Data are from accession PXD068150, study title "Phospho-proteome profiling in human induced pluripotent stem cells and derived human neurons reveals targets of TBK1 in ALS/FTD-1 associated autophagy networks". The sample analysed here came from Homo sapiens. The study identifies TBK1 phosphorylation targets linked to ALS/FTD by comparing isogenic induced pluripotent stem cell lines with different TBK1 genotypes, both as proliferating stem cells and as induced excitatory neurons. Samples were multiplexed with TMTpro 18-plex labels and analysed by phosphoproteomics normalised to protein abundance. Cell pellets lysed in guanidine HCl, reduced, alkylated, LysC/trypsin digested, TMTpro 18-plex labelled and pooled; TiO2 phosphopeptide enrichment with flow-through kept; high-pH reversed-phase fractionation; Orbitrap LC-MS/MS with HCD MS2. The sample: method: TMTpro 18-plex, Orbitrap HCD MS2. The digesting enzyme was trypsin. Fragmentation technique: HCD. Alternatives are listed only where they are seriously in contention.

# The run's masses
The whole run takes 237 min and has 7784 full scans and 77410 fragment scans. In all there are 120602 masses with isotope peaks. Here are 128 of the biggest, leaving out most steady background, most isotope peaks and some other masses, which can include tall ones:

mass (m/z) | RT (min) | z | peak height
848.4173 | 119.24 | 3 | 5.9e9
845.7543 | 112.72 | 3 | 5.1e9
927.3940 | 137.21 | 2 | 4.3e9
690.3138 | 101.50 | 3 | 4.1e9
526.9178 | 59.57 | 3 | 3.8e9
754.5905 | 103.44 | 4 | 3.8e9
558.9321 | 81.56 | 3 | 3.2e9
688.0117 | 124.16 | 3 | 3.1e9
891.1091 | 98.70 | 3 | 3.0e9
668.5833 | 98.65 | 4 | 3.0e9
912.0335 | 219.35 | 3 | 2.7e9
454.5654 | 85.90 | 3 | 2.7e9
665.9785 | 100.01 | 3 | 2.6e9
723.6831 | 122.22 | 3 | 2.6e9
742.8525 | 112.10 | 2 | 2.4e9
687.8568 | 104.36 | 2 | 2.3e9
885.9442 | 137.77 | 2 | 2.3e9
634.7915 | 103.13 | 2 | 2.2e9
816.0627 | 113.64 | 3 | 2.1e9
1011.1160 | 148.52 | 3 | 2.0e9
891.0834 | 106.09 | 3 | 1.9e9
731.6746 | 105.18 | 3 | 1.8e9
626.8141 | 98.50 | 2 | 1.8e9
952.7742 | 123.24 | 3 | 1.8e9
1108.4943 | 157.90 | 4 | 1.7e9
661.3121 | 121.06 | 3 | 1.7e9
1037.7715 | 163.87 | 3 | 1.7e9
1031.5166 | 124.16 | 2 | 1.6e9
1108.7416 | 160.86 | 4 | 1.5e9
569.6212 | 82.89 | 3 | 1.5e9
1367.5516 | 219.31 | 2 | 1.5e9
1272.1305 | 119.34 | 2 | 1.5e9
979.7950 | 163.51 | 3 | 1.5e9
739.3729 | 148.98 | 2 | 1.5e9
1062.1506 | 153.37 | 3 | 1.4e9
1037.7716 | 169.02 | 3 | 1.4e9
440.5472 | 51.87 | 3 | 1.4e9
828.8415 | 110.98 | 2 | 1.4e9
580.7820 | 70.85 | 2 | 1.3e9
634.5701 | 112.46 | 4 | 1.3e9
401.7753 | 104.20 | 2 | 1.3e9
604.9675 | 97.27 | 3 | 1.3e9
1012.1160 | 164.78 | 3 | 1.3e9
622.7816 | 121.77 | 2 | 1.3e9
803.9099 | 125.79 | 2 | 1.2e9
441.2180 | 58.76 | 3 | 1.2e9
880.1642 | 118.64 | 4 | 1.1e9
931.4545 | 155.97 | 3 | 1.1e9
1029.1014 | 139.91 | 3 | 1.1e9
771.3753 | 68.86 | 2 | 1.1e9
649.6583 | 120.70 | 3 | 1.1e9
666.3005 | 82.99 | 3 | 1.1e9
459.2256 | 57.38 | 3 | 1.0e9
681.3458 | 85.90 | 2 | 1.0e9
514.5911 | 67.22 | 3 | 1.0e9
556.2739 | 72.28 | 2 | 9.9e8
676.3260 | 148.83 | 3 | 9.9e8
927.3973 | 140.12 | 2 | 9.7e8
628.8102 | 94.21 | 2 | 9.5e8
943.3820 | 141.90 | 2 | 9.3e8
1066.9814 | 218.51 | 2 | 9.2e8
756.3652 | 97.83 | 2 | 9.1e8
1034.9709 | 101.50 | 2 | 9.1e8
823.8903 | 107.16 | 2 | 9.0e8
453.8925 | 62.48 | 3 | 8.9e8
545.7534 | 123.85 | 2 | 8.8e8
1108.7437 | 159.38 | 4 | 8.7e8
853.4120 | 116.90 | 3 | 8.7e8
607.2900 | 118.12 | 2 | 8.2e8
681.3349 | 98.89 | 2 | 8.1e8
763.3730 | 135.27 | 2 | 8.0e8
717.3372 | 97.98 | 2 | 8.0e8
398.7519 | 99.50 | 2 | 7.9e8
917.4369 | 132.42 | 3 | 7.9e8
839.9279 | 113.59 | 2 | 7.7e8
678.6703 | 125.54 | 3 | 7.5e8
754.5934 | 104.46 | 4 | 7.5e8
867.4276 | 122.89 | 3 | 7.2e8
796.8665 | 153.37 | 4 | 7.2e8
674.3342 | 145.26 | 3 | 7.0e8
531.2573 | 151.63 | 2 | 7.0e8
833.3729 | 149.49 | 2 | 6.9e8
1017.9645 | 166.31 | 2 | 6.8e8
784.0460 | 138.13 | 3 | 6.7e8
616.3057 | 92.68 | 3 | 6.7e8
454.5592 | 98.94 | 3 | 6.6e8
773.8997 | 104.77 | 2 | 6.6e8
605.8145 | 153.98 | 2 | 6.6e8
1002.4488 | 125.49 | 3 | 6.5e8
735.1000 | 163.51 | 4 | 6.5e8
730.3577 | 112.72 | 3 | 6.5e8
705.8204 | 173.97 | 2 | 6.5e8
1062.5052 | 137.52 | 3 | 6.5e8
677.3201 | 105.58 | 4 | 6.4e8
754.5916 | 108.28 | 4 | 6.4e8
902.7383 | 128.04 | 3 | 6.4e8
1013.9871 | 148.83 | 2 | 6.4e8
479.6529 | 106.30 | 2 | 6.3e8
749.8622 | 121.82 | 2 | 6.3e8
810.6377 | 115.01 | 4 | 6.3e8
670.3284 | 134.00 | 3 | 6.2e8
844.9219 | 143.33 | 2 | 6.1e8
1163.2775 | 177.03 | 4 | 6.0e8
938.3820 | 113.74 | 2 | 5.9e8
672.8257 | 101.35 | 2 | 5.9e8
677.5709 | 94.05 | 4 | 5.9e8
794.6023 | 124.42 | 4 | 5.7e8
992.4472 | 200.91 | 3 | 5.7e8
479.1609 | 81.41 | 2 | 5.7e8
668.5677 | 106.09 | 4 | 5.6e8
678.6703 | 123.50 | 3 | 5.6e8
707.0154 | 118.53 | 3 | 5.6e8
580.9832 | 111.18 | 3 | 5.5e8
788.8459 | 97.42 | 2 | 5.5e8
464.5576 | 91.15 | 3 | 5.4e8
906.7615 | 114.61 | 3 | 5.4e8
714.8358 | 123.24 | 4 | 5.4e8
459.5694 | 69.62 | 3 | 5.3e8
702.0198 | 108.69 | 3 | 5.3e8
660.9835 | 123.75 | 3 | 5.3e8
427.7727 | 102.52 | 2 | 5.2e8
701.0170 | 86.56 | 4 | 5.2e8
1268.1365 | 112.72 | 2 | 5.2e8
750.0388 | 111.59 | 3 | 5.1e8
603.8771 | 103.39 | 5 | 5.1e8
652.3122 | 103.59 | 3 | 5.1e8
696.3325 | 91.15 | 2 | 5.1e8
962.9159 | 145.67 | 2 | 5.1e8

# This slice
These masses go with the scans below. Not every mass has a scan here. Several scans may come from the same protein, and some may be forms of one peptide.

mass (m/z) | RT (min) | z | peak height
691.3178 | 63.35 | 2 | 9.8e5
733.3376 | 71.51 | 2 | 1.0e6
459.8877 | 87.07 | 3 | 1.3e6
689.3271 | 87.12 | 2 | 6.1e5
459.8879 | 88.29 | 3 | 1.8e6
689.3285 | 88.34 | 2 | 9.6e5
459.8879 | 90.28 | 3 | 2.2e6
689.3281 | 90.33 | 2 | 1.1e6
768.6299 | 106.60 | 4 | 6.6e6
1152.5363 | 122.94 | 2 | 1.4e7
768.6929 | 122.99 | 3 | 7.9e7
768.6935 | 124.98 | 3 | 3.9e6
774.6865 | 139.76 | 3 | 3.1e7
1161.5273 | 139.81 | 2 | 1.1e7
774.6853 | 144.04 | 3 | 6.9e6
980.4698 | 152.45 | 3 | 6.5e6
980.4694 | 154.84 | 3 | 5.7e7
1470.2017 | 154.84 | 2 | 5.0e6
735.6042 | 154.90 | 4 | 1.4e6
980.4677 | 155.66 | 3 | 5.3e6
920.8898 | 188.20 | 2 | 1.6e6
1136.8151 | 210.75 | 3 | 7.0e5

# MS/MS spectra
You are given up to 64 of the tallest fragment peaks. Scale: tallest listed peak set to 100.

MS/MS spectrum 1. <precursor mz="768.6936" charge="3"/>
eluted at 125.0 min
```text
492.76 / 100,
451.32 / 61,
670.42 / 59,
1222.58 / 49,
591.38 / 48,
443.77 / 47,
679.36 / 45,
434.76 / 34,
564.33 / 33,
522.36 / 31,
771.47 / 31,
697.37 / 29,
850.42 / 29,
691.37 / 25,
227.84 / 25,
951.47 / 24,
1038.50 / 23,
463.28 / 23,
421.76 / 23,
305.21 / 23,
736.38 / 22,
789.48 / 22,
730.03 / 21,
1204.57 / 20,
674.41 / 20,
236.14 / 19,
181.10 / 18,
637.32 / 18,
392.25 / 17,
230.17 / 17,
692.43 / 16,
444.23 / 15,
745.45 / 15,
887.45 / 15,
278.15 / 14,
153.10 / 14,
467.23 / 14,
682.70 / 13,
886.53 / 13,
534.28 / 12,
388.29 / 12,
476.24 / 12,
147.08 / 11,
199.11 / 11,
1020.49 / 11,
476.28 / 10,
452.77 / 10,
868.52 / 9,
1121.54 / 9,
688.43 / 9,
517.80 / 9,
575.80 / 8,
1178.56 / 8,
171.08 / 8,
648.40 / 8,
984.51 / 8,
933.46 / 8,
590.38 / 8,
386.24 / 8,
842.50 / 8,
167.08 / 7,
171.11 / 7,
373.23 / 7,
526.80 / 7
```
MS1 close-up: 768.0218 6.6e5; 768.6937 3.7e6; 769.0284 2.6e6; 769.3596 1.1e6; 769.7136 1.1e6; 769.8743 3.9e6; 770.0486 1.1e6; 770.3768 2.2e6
Matched peaks:
m/z 451.32: y1 +K[TMTpro]
m/z 522.36: y2 +A
m/z 887.45: y5 +PTS[Phospho]
m/z 444.23: y5^2
m/z 984.51: y6 +P
m/z 492.76: y6^2
m/z 392.25: b1 +[TMTpro]-S
m/z 463.28: b2 +A
m/z 564.33: b3 +T
m/z 679.36: b4 +D
m/z 736.38: b5 +G
m/z 850.42: b6 +N
m/z 951.47: b7 +T
m/z 1038.50: b8 +S
m/z 591.38: y3-98
m/z 692.43: y4-98
m/z 789.48: y5-98
m/z 886.53: y6-98
m/z 443.77: y6-98^2
m/z 534.28: y7-98^2
m/z 933.46: b7-18
m/z 1020.49: b8-18
m/z 1121.54: b9-18
m/z 1222.58: b10-98
m/z 171.11: internal PT-28
m/z 181.10: internal PT-18
m/z 199.11: internal PT
m/z 305.21: whole tag
Peptide call: [TMTpro]-SATDGNTSTT[Phospho]PPTS[Phospho]AK[TMTpro]
Assignment confidence: medium, 80%
Competing matches: [TMTpro]-SATDGNTST[Phospho]TPPTS[Phospho]AK[TMTpro] [very low, 15%]
Too few site-determining ions to place the modification firmly.
Source protein: Cullin-4B (CUL4B, Q13620)

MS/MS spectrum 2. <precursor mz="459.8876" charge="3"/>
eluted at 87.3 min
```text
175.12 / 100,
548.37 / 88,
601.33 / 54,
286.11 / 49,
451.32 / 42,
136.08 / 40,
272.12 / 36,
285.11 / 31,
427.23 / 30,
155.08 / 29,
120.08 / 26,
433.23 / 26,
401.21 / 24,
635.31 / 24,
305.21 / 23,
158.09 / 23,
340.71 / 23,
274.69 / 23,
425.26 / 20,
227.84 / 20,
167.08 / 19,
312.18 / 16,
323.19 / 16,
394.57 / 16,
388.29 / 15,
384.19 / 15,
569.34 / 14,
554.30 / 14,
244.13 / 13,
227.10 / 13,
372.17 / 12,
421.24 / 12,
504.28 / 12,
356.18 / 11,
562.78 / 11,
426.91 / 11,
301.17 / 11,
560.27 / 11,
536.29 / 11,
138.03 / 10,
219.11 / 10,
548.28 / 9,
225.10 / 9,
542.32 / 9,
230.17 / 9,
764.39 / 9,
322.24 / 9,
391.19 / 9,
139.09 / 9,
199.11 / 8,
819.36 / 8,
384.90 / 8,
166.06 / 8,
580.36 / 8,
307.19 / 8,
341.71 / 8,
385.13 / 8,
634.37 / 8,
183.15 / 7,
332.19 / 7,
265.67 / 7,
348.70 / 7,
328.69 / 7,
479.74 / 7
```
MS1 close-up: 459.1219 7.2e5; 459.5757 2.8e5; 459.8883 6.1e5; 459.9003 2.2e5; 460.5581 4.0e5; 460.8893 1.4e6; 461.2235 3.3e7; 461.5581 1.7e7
Matched peaks:
m/z 175.12: y1 +R
m/z 401.21: y3 +PE
m/z 548.28: y4 +F
m/z 635.31: y5 +S
m/z 372.17: b3^2 +[TMTpro]-RS[Phospho]D
m/z 158.09: y1-17
m/z 384.19: y3-17
m/z 819.36: y7-98
m/z 265.67: b2-98^2
m/z 323.19: b3-98^2
m/z 427.23: precursor-98^3
m/z 120.08: imm(F)
m/z 305.21: whole tag
Peptide call: [TMTpro]-RS[Phospho]DSFPER
Assignment confidence: high, 99%
Competing matches: none
Source protein: Negative elongation factor E (NELFE, P18615)

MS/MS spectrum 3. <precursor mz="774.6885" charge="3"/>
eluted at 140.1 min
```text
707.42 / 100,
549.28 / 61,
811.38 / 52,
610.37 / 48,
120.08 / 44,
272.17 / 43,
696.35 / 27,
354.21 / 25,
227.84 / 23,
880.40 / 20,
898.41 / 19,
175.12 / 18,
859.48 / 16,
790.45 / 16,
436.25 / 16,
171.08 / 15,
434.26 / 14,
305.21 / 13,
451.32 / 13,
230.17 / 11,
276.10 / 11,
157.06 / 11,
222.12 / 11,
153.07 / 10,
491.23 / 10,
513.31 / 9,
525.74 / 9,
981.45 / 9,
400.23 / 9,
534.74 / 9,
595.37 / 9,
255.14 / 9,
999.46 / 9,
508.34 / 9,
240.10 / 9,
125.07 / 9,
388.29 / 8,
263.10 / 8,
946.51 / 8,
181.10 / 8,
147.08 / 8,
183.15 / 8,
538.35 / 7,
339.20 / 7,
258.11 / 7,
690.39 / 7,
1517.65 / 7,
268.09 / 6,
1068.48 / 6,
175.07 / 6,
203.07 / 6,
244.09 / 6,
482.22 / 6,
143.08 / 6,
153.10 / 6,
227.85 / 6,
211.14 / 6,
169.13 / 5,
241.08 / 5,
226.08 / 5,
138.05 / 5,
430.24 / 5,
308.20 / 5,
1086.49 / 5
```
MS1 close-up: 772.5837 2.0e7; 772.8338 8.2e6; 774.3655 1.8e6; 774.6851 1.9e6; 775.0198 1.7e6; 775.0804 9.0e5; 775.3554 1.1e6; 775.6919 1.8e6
Matched peaks:
m/z 175.12: y1 +R
m/z 272.17: y2 +P
m/z 400.23: y3 +Q
m/z 513.31: y4 +L
m/z 610.37: y5 +P
m/z 707.42: y6 +P
m/z 354.21: y6^2
m/z 434.26: b1 +[TMTpro]-E
m/z 549.28: b2 +D
m/z 696.35: b3 +F
m/z 811.38: b4 +D
m/z 898.41: b5 +S
m/z 999.46: b6 +T
m/z 1086.49: b7 +S
m/z 255.14: y2-17
m/z 690.39: y6-17
m/z 790.45: y7-98
m/z 880.40: b5-18
m/z 981.45: b6-18
m/z 1068.48: b7-18
m/z 1517.65: b12-98
m/z 147.08: internal SS-28
m/z 157.06: internal SS-18
m/z 175.07: internal SS
m/z 183.15: internal PL-28
m/z 203.07: internal DS
m/z 211.14: internal PL
m/z 263.10: internal DF
m/z 308.20: internal PPL
m/z 339.20: internal PLQ
m/z 436.25: internal PPLQ
m/z 120.08: imm(F)
m/z 305.21: whole tag
Peptide call: [TMTpro]-EDFDSTSSSSST[Phospho]PPLQPR
Assignment confidence: medium, 70%
Competing matches: [TMTpro]-EDFDSTSSSSS[Phospho]TPPLQPR [very low, 10%]; [TMTpro]-EDFDSTSSSS[Phospho]STPPLQPR [very low, 5%]
Too few site-determining ions to place the modification firmly.
Source protein: Cullin-4B (CUL4B, Q13620)

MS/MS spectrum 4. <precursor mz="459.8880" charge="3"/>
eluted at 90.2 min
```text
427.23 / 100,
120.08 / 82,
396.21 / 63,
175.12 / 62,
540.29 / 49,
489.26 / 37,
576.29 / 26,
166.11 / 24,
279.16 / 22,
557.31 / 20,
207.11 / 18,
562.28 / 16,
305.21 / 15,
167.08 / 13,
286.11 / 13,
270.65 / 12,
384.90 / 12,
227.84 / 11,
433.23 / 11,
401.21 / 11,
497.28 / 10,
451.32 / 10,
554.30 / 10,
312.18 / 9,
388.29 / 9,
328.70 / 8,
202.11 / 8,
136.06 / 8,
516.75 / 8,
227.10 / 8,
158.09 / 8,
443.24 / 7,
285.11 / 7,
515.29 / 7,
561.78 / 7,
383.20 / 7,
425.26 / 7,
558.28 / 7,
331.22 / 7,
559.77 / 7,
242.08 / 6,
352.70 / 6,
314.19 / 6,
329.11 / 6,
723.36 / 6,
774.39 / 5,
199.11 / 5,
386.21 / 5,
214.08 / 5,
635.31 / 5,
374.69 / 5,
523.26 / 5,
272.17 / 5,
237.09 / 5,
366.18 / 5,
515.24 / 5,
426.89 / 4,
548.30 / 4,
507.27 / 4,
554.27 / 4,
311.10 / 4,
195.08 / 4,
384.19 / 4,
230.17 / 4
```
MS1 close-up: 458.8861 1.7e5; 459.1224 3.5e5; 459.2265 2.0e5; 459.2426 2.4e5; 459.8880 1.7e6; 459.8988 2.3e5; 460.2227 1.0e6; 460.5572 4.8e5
Matched peaks:
m/z 175.12: y1 +R
m/z 331.22: y2 +R
m/z 166.11: y2^2
m/z 557.31: y4 +PE
m/z 279.16: y4^2
m/z 352.70: y5^2 +F
m/z 396.21: y6^2 +S
m/z 158.09: y1-17
m/z 314.19: y2-17
m/z 443.24: y3-17
m/z 540.29: y4-17
m/z 270.65: y4-17^2
m/z 774.39: y6-17
m/z 489.26: b2-98
m/z 576.29: b3-98
m/z 723.36: b4-98
m/z 427.23: precursor-98^3
m/z 199.11: internal PE-28
m/z 227.10: internal PE
m/z 383.20: internal PER
m/z 120.08: imm(F)
m/z 305.21: whole tag
Peptide call: [TMTpro]-S[Phospho]DSFPERR
Assignment confidence: fairly high, 95%
Competing matches: none
Source protein: Negative elongation factor E (NELFE, P18615)

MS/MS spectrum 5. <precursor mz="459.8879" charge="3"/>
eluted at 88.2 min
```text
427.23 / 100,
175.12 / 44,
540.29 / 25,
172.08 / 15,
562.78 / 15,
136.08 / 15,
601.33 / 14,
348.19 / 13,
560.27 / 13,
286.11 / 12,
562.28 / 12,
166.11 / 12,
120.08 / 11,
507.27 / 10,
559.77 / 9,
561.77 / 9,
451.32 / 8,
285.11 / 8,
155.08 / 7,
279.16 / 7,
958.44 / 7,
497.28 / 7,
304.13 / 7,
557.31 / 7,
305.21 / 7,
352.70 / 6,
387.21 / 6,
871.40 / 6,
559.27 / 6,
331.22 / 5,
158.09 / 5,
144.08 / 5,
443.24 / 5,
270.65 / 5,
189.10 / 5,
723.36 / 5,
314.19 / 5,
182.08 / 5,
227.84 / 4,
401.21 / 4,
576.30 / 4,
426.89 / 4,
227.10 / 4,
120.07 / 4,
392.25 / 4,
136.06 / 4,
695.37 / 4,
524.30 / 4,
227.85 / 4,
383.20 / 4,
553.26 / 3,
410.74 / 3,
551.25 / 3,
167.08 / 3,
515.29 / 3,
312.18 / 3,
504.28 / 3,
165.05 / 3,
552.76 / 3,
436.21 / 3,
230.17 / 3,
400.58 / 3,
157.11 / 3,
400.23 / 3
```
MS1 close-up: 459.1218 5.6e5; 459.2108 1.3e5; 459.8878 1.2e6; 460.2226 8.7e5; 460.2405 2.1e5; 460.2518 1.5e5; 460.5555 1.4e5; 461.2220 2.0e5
The same precursor as scan 4, but 2 min earlier. A modification may sit on another residue here, which would move the fragments between the two sites. Recurring here: that scan's y1, y2, y2^2, y4, y4^2 and y5^2.
Matched peaks:
m/z 175.12: y1 +R
m/z 331.22: y2 +R
m/z 166.11: y2^2
m/z 557.31: y4 +PE
m/z 279.16: y4^2
m/z 352.70: y5^2 +F
m/z 392.25: b1 +[TMTpro]-S
m/z 507.27: b2 +D
m/z 157.11: y1-18
m/z 158.09: y1-17
m/z 314.19: y2-17
m/z 443.24: y3-17
m/z 540.29: y4-17
m/z 270.65: y4-17^2
m/z 387.21: y6-98^2
m/z 576.30: b3-98
m/z 723.36: b4-98
m/z 427.23: precursor-98^3
m/z 227.10: internal PE
m/z 383.20: internal PER
m/z 120.08: imm(F)
m/z 305.21: whole tag
Peptide call: [TMTpro]-SDS[Phospho]FPERR
Assignment confidence: high, 99%
Competing matches: none
Source protein: Negative elongation factor E (NELFE, P18615)

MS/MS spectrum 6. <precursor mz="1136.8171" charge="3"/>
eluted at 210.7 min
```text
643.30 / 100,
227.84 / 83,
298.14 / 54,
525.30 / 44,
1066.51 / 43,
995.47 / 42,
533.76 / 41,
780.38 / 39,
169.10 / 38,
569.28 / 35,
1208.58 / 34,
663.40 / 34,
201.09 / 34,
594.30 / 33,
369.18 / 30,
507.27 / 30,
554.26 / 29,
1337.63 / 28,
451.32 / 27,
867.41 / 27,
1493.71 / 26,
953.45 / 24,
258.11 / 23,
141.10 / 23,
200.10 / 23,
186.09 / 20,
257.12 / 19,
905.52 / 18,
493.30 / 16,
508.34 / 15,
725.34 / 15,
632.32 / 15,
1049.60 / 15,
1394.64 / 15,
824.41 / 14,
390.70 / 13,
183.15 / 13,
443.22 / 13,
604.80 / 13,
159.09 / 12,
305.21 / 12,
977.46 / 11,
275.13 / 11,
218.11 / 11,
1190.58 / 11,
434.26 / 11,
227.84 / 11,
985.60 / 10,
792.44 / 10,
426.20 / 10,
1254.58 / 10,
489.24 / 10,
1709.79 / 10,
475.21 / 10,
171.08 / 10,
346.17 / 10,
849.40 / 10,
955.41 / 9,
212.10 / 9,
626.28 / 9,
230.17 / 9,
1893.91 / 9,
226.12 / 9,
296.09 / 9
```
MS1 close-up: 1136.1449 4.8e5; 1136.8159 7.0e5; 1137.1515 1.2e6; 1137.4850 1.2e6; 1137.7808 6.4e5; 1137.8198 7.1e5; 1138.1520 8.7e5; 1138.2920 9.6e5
Matched peaks:
m/z 218.11: y2 +QA
m/z 275.13: y3 +G
m/z 346.17: y4 +A
m/z 475.21: y5 +E
m/z 643.30: y7 +PA
m/z 507.27: b2 +[TMTpro]-SD
m/z 594.30: b3 +S
m/z 780.38: b4 +W
m/z 867.41: b5 +S
m/z 995.47: b6 +Q
m/z 1066.51: b7 +A
m/z 1208.58: b9 +AA
m/z 1337.63: b10 +E
m/z 1394.64: b11 +G
m/z 1493.71: b12 +V
m/z 1709.79: b14 +SE
m/z 1893.91: b16 +LA
m/z 200.10: y2-18
m/z 201.09: y2-17
m/z 257.12: y3-18
m/z 258.11: y3-17
m/z 626.28: y7-17
m/z 725.34: y8-17
m/z 849.40: b5-18
m/z 977.46: b6-18
m/z 1190.58: b9-18
m/z 141.10: internal PA-28
m/z 169.10: internal PA
m/z 186.09: internal GQ
m/z 298.14: internal PAE
m/z 369.18: internal PAEA
m/z 426.20: internal PAEAG
m/z 554.26: internal PAEAGQ
m/z 159.09: imm(W)
m/z 305.21: whole tag
Peptide call: [TMTpro]-SDSWSQAAAEGVSELAES[Phospho]DSDC[Carbamidomethyl]VPAEAGQA
Assignment confidence: low, 50%
Competing matches: [TMTpro]-SDSWSQAAAEGVSELAESDS[Phospho]DC[Carbamidomethyl]VPAEAGQA [low, 45%]
Too few site-determining ions to place the modification firmly.
Source protein: Zinc fingers and homeoboxes protein 2 (ZHX2, Q9Y6X8)

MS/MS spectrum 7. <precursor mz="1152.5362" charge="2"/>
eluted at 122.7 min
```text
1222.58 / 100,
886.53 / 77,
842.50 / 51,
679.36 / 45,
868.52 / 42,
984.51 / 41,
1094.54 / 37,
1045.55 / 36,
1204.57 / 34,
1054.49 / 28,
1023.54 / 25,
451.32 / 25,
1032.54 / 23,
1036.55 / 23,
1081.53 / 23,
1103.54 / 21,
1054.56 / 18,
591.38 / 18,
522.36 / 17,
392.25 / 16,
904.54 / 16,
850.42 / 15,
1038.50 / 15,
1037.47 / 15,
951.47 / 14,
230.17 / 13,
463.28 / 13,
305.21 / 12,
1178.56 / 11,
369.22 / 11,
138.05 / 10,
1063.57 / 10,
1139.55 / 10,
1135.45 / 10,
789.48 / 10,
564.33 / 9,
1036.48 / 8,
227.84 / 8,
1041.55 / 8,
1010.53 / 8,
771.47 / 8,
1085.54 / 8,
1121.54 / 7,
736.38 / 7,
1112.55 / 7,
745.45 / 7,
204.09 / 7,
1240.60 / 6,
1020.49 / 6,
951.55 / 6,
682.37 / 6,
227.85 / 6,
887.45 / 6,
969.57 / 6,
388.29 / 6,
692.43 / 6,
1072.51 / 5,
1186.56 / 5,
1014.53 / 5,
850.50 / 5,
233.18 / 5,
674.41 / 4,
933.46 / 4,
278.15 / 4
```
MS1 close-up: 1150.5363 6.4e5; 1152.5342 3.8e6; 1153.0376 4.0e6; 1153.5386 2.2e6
Matched peaks:
m/z 451.32: y1 +K[TMTpro]
m/z 522.36: y2 +A
m/z 887.45: y5 +PTS[Phospho]
m/z 984.51: y6 +P
m/z 392.25: b1 +[TMTpro]-S
m/z 463.28: b2 +A
m/z 564.33: b3 +T
m/z 679.36: b4 +D
m/z 736.38: b5 +G
m/z 850.42: b6 +N
m/z 951.47: b7 +T
m/z 1038.50: b8 +S
m/z 1139.55: b9 +T
m/z 591.38: y3-98
m/z 692.43: y4-98
m/z 789.48: y5-98
m/z 886.53: y6-98
m/z 933.46: b7-18
m/z 1020.49: b8-18
m/z 1121.54: b9-18
m/z 1222.58: b10-98
m/z 1103.54: precursor-98^2
m/z 305.21: whole tag
Peptide call: [TMTpro]-SATDGNTSTT[Phospho]PPTS[Phospho]AK[TMTpro]
Assignment confidence: fairly high, 95%
Competing matches: none
Source protein: Cullin-4B (CUL4B, Q13620)

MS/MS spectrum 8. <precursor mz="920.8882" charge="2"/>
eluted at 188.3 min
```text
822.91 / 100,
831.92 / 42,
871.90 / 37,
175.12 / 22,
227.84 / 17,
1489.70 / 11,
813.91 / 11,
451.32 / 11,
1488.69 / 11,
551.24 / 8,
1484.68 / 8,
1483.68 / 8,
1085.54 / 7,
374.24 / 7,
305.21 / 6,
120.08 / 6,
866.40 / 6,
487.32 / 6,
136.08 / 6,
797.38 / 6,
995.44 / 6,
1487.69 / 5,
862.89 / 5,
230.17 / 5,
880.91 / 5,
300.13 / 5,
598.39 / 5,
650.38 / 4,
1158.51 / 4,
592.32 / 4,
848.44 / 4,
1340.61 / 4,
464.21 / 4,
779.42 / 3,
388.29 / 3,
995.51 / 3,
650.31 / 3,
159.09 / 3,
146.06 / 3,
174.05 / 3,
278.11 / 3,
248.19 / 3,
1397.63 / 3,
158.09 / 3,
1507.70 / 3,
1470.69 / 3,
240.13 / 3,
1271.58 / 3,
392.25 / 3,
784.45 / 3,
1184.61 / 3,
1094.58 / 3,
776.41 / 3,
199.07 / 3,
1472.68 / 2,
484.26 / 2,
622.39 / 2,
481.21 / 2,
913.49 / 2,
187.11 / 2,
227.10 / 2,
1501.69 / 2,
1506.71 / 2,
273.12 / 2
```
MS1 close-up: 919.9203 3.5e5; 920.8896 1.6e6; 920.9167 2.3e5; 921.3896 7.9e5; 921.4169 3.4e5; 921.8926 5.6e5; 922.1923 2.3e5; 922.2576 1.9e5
Matched peaks:
m/z 175.12: y1 +R
m/z 464.21: y4 +SSD
m/z 551.24: y5 +S
m/z 650.31: y6 +V
m/z 797.38: y7 +F
m/z 158.09: y1-17
m/z 273.12: y2-17
m/z 866.40: y8-98
m/z 995.44: y9-98
m/z 1158.51: y10-98
m/z 1271.58: y11-98
m/z 487.32: b2-98
m/z 650.38: b3-98
m/z 779.42: b4-98
m/z 871.90: precursor-98^2
m/z 120.08: imm(F)
m/z 136.08: imm(Y)
m/z 305.21: whole tag
Peptide call: [TMTpro]-S[Phospho]LYES[Phospho]FVSSSDR
Assignment confidence: high, 99%
Competing matches: none
Source protein: Negative elongation factor E (NELFE, P18615)

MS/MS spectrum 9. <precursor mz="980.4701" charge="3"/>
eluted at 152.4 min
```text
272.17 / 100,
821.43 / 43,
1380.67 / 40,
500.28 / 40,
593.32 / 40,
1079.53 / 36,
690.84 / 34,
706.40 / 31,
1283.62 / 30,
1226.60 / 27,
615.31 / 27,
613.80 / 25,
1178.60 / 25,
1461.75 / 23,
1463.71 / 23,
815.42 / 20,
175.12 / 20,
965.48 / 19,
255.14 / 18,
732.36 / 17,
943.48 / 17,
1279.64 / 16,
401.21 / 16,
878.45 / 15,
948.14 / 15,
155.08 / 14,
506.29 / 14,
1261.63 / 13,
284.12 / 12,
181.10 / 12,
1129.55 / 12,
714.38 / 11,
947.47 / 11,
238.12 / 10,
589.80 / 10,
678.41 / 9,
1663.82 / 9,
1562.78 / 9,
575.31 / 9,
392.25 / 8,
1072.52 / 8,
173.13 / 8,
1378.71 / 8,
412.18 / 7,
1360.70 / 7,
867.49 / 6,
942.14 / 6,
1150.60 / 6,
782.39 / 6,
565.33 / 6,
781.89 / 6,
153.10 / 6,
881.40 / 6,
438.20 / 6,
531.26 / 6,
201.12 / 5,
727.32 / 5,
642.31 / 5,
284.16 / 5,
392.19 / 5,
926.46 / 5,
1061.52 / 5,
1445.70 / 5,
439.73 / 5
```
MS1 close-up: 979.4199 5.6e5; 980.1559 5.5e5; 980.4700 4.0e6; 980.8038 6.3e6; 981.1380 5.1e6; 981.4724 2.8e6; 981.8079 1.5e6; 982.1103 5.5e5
Matched peaks:
m/z 175.12: y1 +R
m/z 272.17: y2 +P
m/z 401.21: y3 +E
m/z 500.28: y4 +V
m/z 615.31: y5 +D
m/z 714.38: y6 +V
m/z 815.42: y7 +T
m/z 943.48: y8 +Q
m/z 1072.52: y9 +E
m/z 1129.55: y10 +G
m/z 1226.60: y11 +P
m/z 613.80: y11^2
m/z 1283.62: y12 +G
m/z 642.31: y12^2
m/z 1380.67: y13 +P
m/z 690.84: y13^2
m/z 881.40: y16^2 +TVT[Phospho]
m/z 392.25: b1 +[TMTpro]-S
m/z 506.29: b2 +N
m/z 593.32: b3 +S
m/z 706.40: b4 +I
m/z 821.43: b5 +D
m/z 878.45: b6 +G
m/z 965.48: b7 +S
m/z 1079.53: b8 +N
m/z 1178.60: b9 +V
m/z 1279.64: b10 +T
m/z 1378.71: b11 +V
m/z 255.14: y2-17
m/z 926.46: y8-17
m/z 1463.71: y14-98
m/z 732.36: y14-98^2
m/z 1562.78: y15-98
m/z 781.89: y15-98^2
m/z 1663.82: y16-98
m/z 575.31: b3-18
m/z 947.47: b7-18
m/z 1061.52: b8-18
m/z 1261.63: b10-18
m/z 1360.70: b11-18
m/z 1461.75: b12-98
m/z 565.33: a3
m/z 678.41: a4
m/z 1150.60: a9
m/z 155.08: internal PG
m/z 173.13: internal SI-28
m/z 201.12: internal SI
m/z 284.12: internal PGE
m/z 412.18: internal PGEQ
m/z 438.20: internal PGPGE
m/z 782.39: y15-98^2 iso1
Peptide call: [TMTpro]-SNSIDGSNVTVT[Phospho]PGPGEQTVDVEPR
Assignment confidence: high, 99%
Competing matches: none
Source protein: Transcriptional-regulating factor 1 (TRERF1, Q96PN7)

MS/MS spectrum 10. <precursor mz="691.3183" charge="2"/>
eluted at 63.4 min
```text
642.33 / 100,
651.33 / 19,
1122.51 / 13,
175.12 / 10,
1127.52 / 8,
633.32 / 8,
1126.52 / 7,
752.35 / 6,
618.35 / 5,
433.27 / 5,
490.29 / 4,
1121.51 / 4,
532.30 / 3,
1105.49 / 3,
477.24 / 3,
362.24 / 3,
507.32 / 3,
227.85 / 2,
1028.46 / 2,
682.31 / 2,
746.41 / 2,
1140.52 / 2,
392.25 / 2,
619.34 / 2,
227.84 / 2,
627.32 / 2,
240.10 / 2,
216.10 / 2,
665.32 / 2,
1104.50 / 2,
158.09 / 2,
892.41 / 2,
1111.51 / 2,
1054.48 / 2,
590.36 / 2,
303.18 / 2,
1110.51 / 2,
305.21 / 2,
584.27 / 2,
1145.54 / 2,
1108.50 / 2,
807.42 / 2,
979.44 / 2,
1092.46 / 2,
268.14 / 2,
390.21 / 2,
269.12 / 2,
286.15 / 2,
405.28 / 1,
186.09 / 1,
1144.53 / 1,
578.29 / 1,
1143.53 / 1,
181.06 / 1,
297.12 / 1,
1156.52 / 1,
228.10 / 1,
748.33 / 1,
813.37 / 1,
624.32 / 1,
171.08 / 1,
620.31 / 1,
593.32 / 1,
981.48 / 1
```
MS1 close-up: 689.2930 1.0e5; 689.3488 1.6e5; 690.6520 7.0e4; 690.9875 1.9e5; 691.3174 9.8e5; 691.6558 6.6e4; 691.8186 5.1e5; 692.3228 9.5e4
Matched peaks:
m/z 175.12: y1 +R
m/z 303.18: y2 +Q
m/z 390.21: y3 +S
m/z 477.24: y4 +S
m/z 578.29: y5 +T
m/z 665.32: y6 +S
m/z 752.35: y7 +S
m/z 392.25: b1 +[TMTpro]-S
m/z 158.09: y1-17
m/z 286.15: y2-17
m/z 892.41: y9-98
m/z 532.30: b3-98
m/z 619.34: b4-98
m/z 807.42: b6-98
m/z 981.48: b8-98
m/z 642.33: precursor-98^2
m/z 682.31: precursor-18^2
m/z 216.10: internal SQ
m/z 305.21: whole tag
Peptide call: [TMTpro]-SAS[Phospho]SSTSSQR
Assignment confidence: fairly high, 95%
Competing matches: none
Source protein: Oxysterol-binding protein-related protein 6 (OSBPL6, Q9BZF3)

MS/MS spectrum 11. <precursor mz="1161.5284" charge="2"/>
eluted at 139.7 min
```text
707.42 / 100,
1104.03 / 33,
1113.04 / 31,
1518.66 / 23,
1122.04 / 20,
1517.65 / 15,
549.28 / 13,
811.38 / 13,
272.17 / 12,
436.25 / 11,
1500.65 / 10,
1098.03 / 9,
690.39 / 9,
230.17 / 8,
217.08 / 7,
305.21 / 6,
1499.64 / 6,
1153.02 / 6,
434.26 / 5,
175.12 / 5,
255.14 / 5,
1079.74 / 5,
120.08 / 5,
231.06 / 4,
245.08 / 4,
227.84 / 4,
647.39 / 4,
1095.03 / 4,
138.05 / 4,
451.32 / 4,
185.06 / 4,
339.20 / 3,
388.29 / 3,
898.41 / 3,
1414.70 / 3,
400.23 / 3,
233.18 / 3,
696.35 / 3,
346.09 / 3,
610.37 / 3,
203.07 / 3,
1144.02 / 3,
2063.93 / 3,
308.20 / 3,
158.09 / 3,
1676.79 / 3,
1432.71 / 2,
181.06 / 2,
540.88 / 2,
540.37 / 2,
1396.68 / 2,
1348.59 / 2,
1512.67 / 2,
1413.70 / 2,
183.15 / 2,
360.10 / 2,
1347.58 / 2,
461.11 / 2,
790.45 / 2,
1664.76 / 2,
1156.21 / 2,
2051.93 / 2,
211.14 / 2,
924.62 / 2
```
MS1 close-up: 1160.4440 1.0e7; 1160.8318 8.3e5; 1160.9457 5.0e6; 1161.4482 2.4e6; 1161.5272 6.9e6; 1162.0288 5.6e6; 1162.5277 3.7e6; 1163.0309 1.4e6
Matched peaks:
m/z 175.12: y1 +R
m/z 272.17: y2 +P
m/z 400.23: y3 +Q
m/z 610.37: y5 +PL
m/z 707.42: y6 +P
m/z 434.26: b1 +[TMTpro]-E
m/z 549.28: b2 +D
m/z 696.35: b3 +F
m/z 811.38: b4 +D
m/z 898.41: b5 +S
m/z 1347.58: b10
m/z 158.09: y1-17
m/z 255.14: y2-17
m/z 690.39: y6-17
m/z 790.45: y7-98
m/z 1413.70: y14-98
m/z 1517.65: b12-98
m/z 1153.02: precursor-17^2
m/z 183.15: internal PL-28
m/z 185.06: internal DS-18
m/z 203.07: internal DS
m/z 211.14: internal PL
m/z 308.20: internal PPL
m/z 339.20: internal PLQ
m/z 436.25: internal PPLQ
m/z 120.08: imm(F)
m/z 305.21: whole tag
m/z 1348.59: b10 iso1
m/z 1414.70: y14-98 iso1
m/z 1518.66: b12-98 iso1
Peptide call: [TMTpro]-EDFDSTSSSSST[Phospho]PPLQPR
Assignment confidence: fairly high, 90%
Competing matches: none
Source protein: Cullin-4B (CUL4B, Q13620)

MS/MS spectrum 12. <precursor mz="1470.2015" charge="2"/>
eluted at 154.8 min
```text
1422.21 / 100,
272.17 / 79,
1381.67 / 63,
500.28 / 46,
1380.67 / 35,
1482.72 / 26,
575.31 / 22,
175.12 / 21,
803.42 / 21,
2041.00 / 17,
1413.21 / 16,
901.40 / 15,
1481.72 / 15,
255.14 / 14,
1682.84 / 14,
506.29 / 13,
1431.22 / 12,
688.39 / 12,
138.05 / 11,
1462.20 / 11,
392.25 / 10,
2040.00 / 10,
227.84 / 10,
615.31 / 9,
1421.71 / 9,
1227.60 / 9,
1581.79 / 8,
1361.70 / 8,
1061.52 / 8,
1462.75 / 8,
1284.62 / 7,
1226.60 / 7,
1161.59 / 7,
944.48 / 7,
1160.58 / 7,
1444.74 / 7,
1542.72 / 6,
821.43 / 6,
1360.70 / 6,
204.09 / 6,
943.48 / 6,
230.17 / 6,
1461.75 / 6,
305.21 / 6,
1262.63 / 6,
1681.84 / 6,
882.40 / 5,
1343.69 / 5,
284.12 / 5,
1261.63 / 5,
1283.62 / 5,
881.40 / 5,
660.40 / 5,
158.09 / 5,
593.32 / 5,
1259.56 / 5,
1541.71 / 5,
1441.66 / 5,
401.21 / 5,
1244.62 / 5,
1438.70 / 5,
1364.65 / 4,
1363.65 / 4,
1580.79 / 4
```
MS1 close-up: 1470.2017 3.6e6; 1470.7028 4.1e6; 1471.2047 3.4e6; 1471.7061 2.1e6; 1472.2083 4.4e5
The same neutral mass as scan 9, in a different charge state, but 2 min later. A modification may sit on another residue here, which would move the fragments between the two sites. The peaks in common include that scan's y2, y3, y4, y5, y8, y11, y12 and y13.
Matched peaks:
m/z 175.12: y1 +R
m/z 272.17: y2 +P
m/z 401.21: y3 +E
m/z 500.28: y4 +V
m/z 615.31: y5 +D
m/z 943.48: y8 +QTV
m/z 1226.60: y11 +PGE
m/z 1283.62: y12 +G
m/z 1380.67: y13 +P
m/z 1481.72: y14 +T
m/z 1580.79: y15 +V
m/z 1681.84: y16 +T
m/z 392.25: b1 +[TMTpro]-S
m/z 506.29: b2 +N
m/z 901.40: b5 +S[Phospho]ID
m/z 158.09: y1-17
m/z 255.14: y2-17
m/z 1363.65: y13-17
m/z 575.31: b3-98
m/z 688.39: b4-98
m/z 803.42: b5-98
m/z 1061.52: b8-98
m/z 1160.58: b9-98
m/z 1261.63: b10-98
m/z 1360.70: b11-98
m/z 1461.75: b12-98
m/z 1541.71: b12-18
m/z 284.12: internal PGE
m/z 305.21: whole tag
m/z 944.48: y8 iso1
m/z 1161.59: b9-98 iso1
m/z 1227.60: y11 iso1
m/z 1262.63: b10-98 iso1
m/z 1284.62: y12 iso1
m/z 1361.70: b11-98 iso1
m/z 1364.65: y13-17 iso1
m/z 1462.75: b12-98 iso1
m/z 1482.72: y14 iso1
m/z 1542.72: b12-18 iso1
Peptide call: [TMTpro]-SNS[Phospho]IDGSNVTVTPGPGEQTVDVEPR
Assignment confidence: fairly high, 95%
Competing matches: none
Source protein: Transcriptional-regulating factor 1 (TRERF1, Q96PN7)

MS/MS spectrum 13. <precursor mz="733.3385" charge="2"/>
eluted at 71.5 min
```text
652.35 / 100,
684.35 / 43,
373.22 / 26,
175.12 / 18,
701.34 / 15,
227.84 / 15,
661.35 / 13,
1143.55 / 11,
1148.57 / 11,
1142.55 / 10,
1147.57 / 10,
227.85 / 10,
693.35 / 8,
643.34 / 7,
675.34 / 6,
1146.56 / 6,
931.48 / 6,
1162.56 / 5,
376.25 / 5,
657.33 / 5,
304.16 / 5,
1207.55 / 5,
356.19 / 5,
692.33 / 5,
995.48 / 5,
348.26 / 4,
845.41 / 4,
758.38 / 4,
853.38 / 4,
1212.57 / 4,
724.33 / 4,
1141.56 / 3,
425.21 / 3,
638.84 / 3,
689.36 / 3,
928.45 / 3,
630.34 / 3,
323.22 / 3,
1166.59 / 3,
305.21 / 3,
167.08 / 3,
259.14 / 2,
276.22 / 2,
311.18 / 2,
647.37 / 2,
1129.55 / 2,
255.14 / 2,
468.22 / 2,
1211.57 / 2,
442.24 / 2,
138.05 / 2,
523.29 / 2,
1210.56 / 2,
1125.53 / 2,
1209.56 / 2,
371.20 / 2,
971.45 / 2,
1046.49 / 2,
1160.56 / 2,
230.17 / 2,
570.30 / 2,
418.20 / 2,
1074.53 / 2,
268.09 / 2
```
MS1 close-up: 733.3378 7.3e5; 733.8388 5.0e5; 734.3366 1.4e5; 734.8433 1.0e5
Matched peaks:
m/z 175.12: y1 +R
m/z 373.22: y3 +PT
m/z 376.25: b1 +[TMTpro]-A
m/z 523.29: b2 +M[Oxidation]
m/z 259.14: y2-17
m/z 356.19: y3-17
m/z 442.24: y4-98
m/z 570.30: y5-98
m/z 657.33: y6-98
m/z 758.38: y7-98
m/z 845.41: y8-98
m/z 647.37: b4-64
m/z 693.35: b4-18
m/z 995.48: b7-98
m/z 348.26: a1
m/z 684.35: precursor-98^2
m/z 701.34: precursor-64^2
m/z 724.33: precursor-18^2
m/z 305.21: whole tag
Peptide call: [TMTpro]-AM[Oxidation]STSQS[Phospho]PTR
Assignment confidence: low, 55%
Competing matches: [TMTpro]-AM[Oxidation]ST[Phospho]SQSPTR [very low, 35%]; [TMTpro]-AM[Oxidation]S[Phospho]TSQSPTR [very low, 10%]
Too few site-determining ions to place the modification firmly.
Source protein: Zinc finger protein with KRAB and SCAN domains 8 (ZKSCAN8, Q15776)

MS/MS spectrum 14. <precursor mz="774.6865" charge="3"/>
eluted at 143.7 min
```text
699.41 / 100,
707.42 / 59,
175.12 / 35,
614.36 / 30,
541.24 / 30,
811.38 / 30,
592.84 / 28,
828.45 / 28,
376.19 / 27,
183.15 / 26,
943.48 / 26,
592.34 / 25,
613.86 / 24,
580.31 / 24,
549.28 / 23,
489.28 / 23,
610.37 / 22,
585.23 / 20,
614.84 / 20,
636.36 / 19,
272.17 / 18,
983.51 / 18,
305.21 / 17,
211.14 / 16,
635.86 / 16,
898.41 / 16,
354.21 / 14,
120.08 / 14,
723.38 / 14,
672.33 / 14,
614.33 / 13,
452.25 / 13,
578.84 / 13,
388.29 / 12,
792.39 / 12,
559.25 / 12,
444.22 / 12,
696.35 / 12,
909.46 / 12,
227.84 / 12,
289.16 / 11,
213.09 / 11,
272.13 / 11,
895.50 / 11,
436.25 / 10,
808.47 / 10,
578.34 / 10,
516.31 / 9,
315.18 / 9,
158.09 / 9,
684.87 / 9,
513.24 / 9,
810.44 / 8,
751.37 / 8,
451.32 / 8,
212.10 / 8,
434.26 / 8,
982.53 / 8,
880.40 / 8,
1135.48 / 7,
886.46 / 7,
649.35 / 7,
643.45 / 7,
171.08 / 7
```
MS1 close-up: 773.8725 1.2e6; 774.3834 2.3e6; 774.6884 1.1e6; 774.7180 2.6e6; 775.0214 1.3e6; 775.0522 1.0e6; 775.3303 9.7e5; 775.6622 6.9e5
Matched peaks:
m/z 175.12: y1 +R
m/z 272.17: y2 +P
m/z 610.37: y5 +PLQ
m/z 707.42: y6 +P
m/z 354.21: y6^2
m/z 808.47: y7 +T
m/z 895.50: y8 +S
m/z 982.53: y9 +S
m/z 434.26: b1 +[TMTpro]-E
m/z 549.28: b2 +D
m/z 696.35: b3 +F
m/z 811.38: b4 +D
m/z 898.41: b5 +S
m/z 158.09: y1-17
m/z 880.40: b5-18
m/z 436.25: internal PPLQ
m/z 120.08: imm(F)
m/z 305.21: whole tag
Peptide call: [TMTpro]-EDFDSTS[Phospho]SSSSTPPLQPR
Assignment confidence: very low, 35%
Competing matches: [TMTpro]-EDFDSTSS[Phospho]SSSTPPLQPR [very low, 25%]; [TMTpro]-EDFDSTSSS[Phospho]SSTPPLQPR [very low, 25%]; [TMTpro]-EDFDST[Phospho]SSSSSTPPLQPR [very low, 10%]
Too few site-determining ions to place the modification firmly.
Source protein: Cullin-4B (CUL4B, Q13620)

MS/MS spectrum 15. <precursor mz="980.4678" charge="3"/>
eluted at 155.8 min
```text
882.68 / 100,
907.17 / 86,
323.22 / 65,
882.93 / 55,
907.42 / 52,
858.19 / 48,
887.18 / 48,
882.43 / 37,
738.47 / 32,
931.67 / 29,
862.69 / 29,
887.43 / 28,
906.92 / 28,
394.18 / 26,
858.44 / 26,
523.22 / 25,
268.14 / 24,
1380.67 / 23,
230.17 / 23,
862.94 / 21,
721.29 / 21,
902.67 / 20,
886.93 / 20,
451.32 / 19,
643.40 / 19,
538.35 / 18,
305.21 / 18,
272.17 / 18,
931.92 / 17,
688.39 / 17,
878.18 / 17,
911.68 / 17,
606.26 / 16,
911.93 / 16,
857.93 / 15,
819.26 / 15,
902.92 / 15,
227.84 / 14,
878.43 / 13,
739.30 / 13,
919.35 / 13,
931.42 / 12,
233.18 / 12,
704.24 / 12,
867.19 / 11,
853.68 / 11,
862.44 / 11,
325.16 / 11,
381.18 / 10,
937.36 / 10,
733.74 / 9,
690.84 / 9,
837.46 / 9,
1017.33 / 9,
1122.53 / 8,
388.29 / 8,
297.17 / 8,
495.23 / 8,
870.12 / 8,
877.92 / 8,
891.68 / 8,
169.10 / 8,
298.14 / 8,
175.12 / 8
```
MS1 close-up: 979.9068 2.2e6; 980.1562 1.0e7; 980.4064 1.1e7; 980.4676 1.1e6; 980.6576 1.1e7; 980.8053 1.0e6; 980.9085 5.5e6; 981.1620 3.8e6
Matched peaks:
m/z 175.12: y1 +R
m/z 272.17: y2 +P
m/z 1380.67: y13
m/z 690.84: y13^2
m/z 882.43: y17-17^2
m/z 688.39: b4-98
m/z 305.21: whole tag
m/z 882.93: y17-17^2 iso1
Peptide call: [TMTpro]-SNS[Phospho]IDGSNVTVTPGPGEQTVDVEPR
Assignment confidence: very low, 30%
Competing matches: [TMTpro]-S[Phospho]NSIDGSNVTVTPGPGEQTVDVEPR [very low, 15%]; [TMTpro]-SNSIDGS[Phospho]NVTVTPGPGEQTVDVEPR [very low, 15%]; none of these [low, 40%]
Too few site-determining ions to place the modification firmly.
Source protein: Transcriptional-regulating factor 1 (TRERF1, Q96PN7), if the peptide is right

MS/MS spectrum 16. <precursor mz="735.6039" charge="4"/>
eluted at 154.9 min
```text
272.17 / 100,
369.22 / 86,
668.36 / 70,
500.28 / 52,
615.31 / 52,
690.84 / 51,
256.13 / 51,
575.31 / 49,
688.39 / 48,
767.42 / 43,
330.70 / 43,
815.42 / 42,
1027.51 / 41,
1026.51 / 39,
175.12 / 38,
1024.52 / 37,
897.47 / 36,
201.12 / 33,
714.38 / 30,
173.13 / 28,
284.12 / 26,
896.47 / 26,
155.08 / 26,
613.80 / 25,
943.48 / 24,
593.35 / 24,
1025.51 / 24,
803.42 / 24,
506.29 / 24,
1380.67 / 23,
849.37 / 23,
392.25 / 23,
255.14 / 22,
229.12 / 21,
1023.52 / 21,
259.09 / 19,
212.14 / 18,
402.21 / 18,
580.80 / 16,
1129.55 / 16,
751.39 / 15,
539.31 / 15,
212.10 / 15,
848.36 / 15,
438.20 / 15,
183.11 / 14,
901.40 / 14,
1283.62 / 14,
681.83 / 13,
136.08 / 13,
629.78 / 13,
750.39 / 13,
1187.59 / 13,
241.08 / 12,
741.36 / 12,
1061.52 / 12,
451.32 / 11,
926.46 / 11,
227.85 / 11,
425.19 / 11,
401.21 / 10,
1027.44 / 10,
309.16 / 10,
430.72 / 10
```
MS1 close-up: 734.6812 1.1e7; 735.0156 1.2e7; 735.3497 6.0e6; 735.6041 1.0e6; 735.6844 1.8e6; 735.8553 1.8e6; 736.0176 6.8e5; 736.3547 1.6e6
Same neutral mass as scan 12, at another charge and at about the same time. The peaks in common include that scan's y1, y2, y3, y4, y5, y8, y12 and y13.
Matched peaks:
m/z 175.12: y1 +R
m/z 272.17: y2 +P
m/z 401.21: y3 +E
m/z 500.28: y4 +V
m/z 615.31: y5 +D
m/z 714.38: y6 +V
m/z 815.42: y7 +T
m/z 943.48: y8 +Q
m/z 1129.55: y10 +GE
m/z 613.80: y11^2 +P
m/z 1283.62: y12 +G
m/z 1380.67: y13 +P
m/z 690.84: y13^2
m/z 741.36: y14^2 +T
m/z 392.25: b1 +[TMTpro]-S
m/z 506.29: b2 +N
m/z 901.40: b5 +S[Phospho]ID
m/z 255.14: y2-17
m/z 926.46: y8-17
m/z 681.83: y13-18^2
m/z 575.31: b3-98
m/z 688.39: b4-98
m/z 803.42: b5-98
m/z 1027.44: b7-18
m/z 1061.52: b8-98
m/z 155.08: internal PG
m/z 173.13: internal VT-28
m/z 183.11: internal VT-18
m/z 201.12: internal VT
m/z 212.10: internal GPG
m/z 229.12: internal ID
m/z 256.13: internal TPG
m/z 284.12: internal PGE
m/z 309.16: internal PGPG
m/z 438.20: internal PGPGE
Peptide call: [TMTpro]-SNS[Phospho]IDGSNVTVTPGPGEQTVDVEPR
Assignment confidence: high, 99%
Competing matches: none
Source protein: Transcriptional-regulating factor 1 (TRERF1, Q96PN7)

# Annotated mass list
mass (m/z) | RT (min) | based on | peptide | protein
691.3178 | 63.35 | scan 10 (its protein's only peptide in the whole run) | [TMTpro]-SAS[Phospho]SSTSSQR | OSBPL6 (rests on one peptide)
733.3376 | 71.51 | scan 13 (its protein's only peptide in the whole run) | [TMTpro]-AM[Oxidation]STSQS[Phospho]PTR (site uncertain) | ZKSCAN8 (rests on one peptide)
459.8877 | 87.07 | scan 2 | [TMTpro]-RS[Phospho]DSFPER | NELFE
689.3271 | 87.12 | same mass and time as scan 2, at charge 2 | [TMTpro]-RS[Phospho]DSFPER | NELFE
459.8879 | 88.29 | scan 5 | [TMTpro]-SDS[Phospho]FPERR | NELFE
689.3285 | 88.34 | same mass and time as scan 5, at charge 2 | [TMTpro]-SDS[Phospho]FPERR | NELFE
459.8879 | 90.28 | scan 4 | [TMTpro]-S[Phospho]DSFPERR | NELFE
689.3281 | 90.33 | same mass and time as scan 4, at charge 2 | [TMTpro]-S[Phospho]DSFPERR | NELFE
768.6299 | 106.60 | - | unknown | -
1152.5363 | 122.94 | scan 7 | [TMTpro]-SATDGNTSTT[Phospho]PPTS[Phospho]AK[TMTpro] | CUL4B
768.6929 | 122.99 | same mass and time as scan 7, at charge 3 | [TMTpro]-SATDGNTSTT[Phospho]PPTS[Phospho]AK[TMTpro] | CUL4B
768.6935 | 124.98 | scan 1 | [TMTpro]-SATDGNTSTT[Phospho]PPTS[Phospho]AK[TMTpro] (site uncertain) | CUL4B
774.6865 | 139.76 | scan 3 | [TMTpro]-EDFDSTSSSSST[Phospho]PPLQPR (site uncertain) | CUL4B
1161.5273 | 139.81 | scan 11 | [TMTpro]-EDFDSTSSSSST[Phospho]PPLQPR | CUL4B
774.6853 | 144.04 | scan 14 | [TMTpro]-EDFDSTS[Phospho]SSSSTPPLQPR (site uncertain) | CUL4B
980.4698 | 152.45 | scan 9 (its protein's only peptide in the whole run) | [TMTpro]-SNSIDGSNVTVT[Phospho]PGPGEQTVDVEPR | TRERF1 (rests on one peptide)
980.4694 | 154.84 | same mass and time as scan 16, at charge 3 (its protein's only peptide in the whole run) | [TMTpro]-SNS[Phospho]IDGSNVTVTPGPGEQTVDVEPR | TRERF1 (rests on one peptide)
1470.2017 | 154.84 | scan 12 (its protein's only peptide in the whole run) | [TMTpro]-SNS[Phospho]IDGSNVTVTPGPGEQTVDVEPR | TRERF1 (rests on one peptide)
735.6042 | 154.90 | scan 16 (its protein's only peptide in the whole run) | [TMTpro]-SNS[Phospho]IDGSNVTVTPGPGEQTVDVEPR | TRERF1 (rests on one peptide)
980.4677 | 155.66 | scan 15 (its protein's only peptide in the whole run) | [TMTpro]-SNS[Phospho]IDGSNVTVTPGPGEQTVDVEPR (only a guess) | TRERF1, if the peptide is right (rests on one peptide)
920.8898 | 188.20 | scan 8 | [TMTpro]-S[Phospho]LYES[Phospho]FVSSSDR | NELFE
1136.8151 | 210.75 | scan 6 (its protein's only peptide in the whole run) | [TMTpro]-SDSWSQAAAEGVSELAES[Phospho]DSDC[Carbamidomethyl]VPAEAGQA (site uncertain) | ZHX2 (rests on one peptide)

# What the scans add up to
- Scans 1, 3, 7, 11 and 14: 2 peptides of Cullin-4B (CUL4B, Q13620). These scans cover residues 40-55 and 74-91 of its 913 residues.
- Scans 2, 4, 5 and 8: 3 peptides of Negative elongation factor E (NELFE, P18615). These scans cover residues 131-142 and 248-256 of its 380 residues.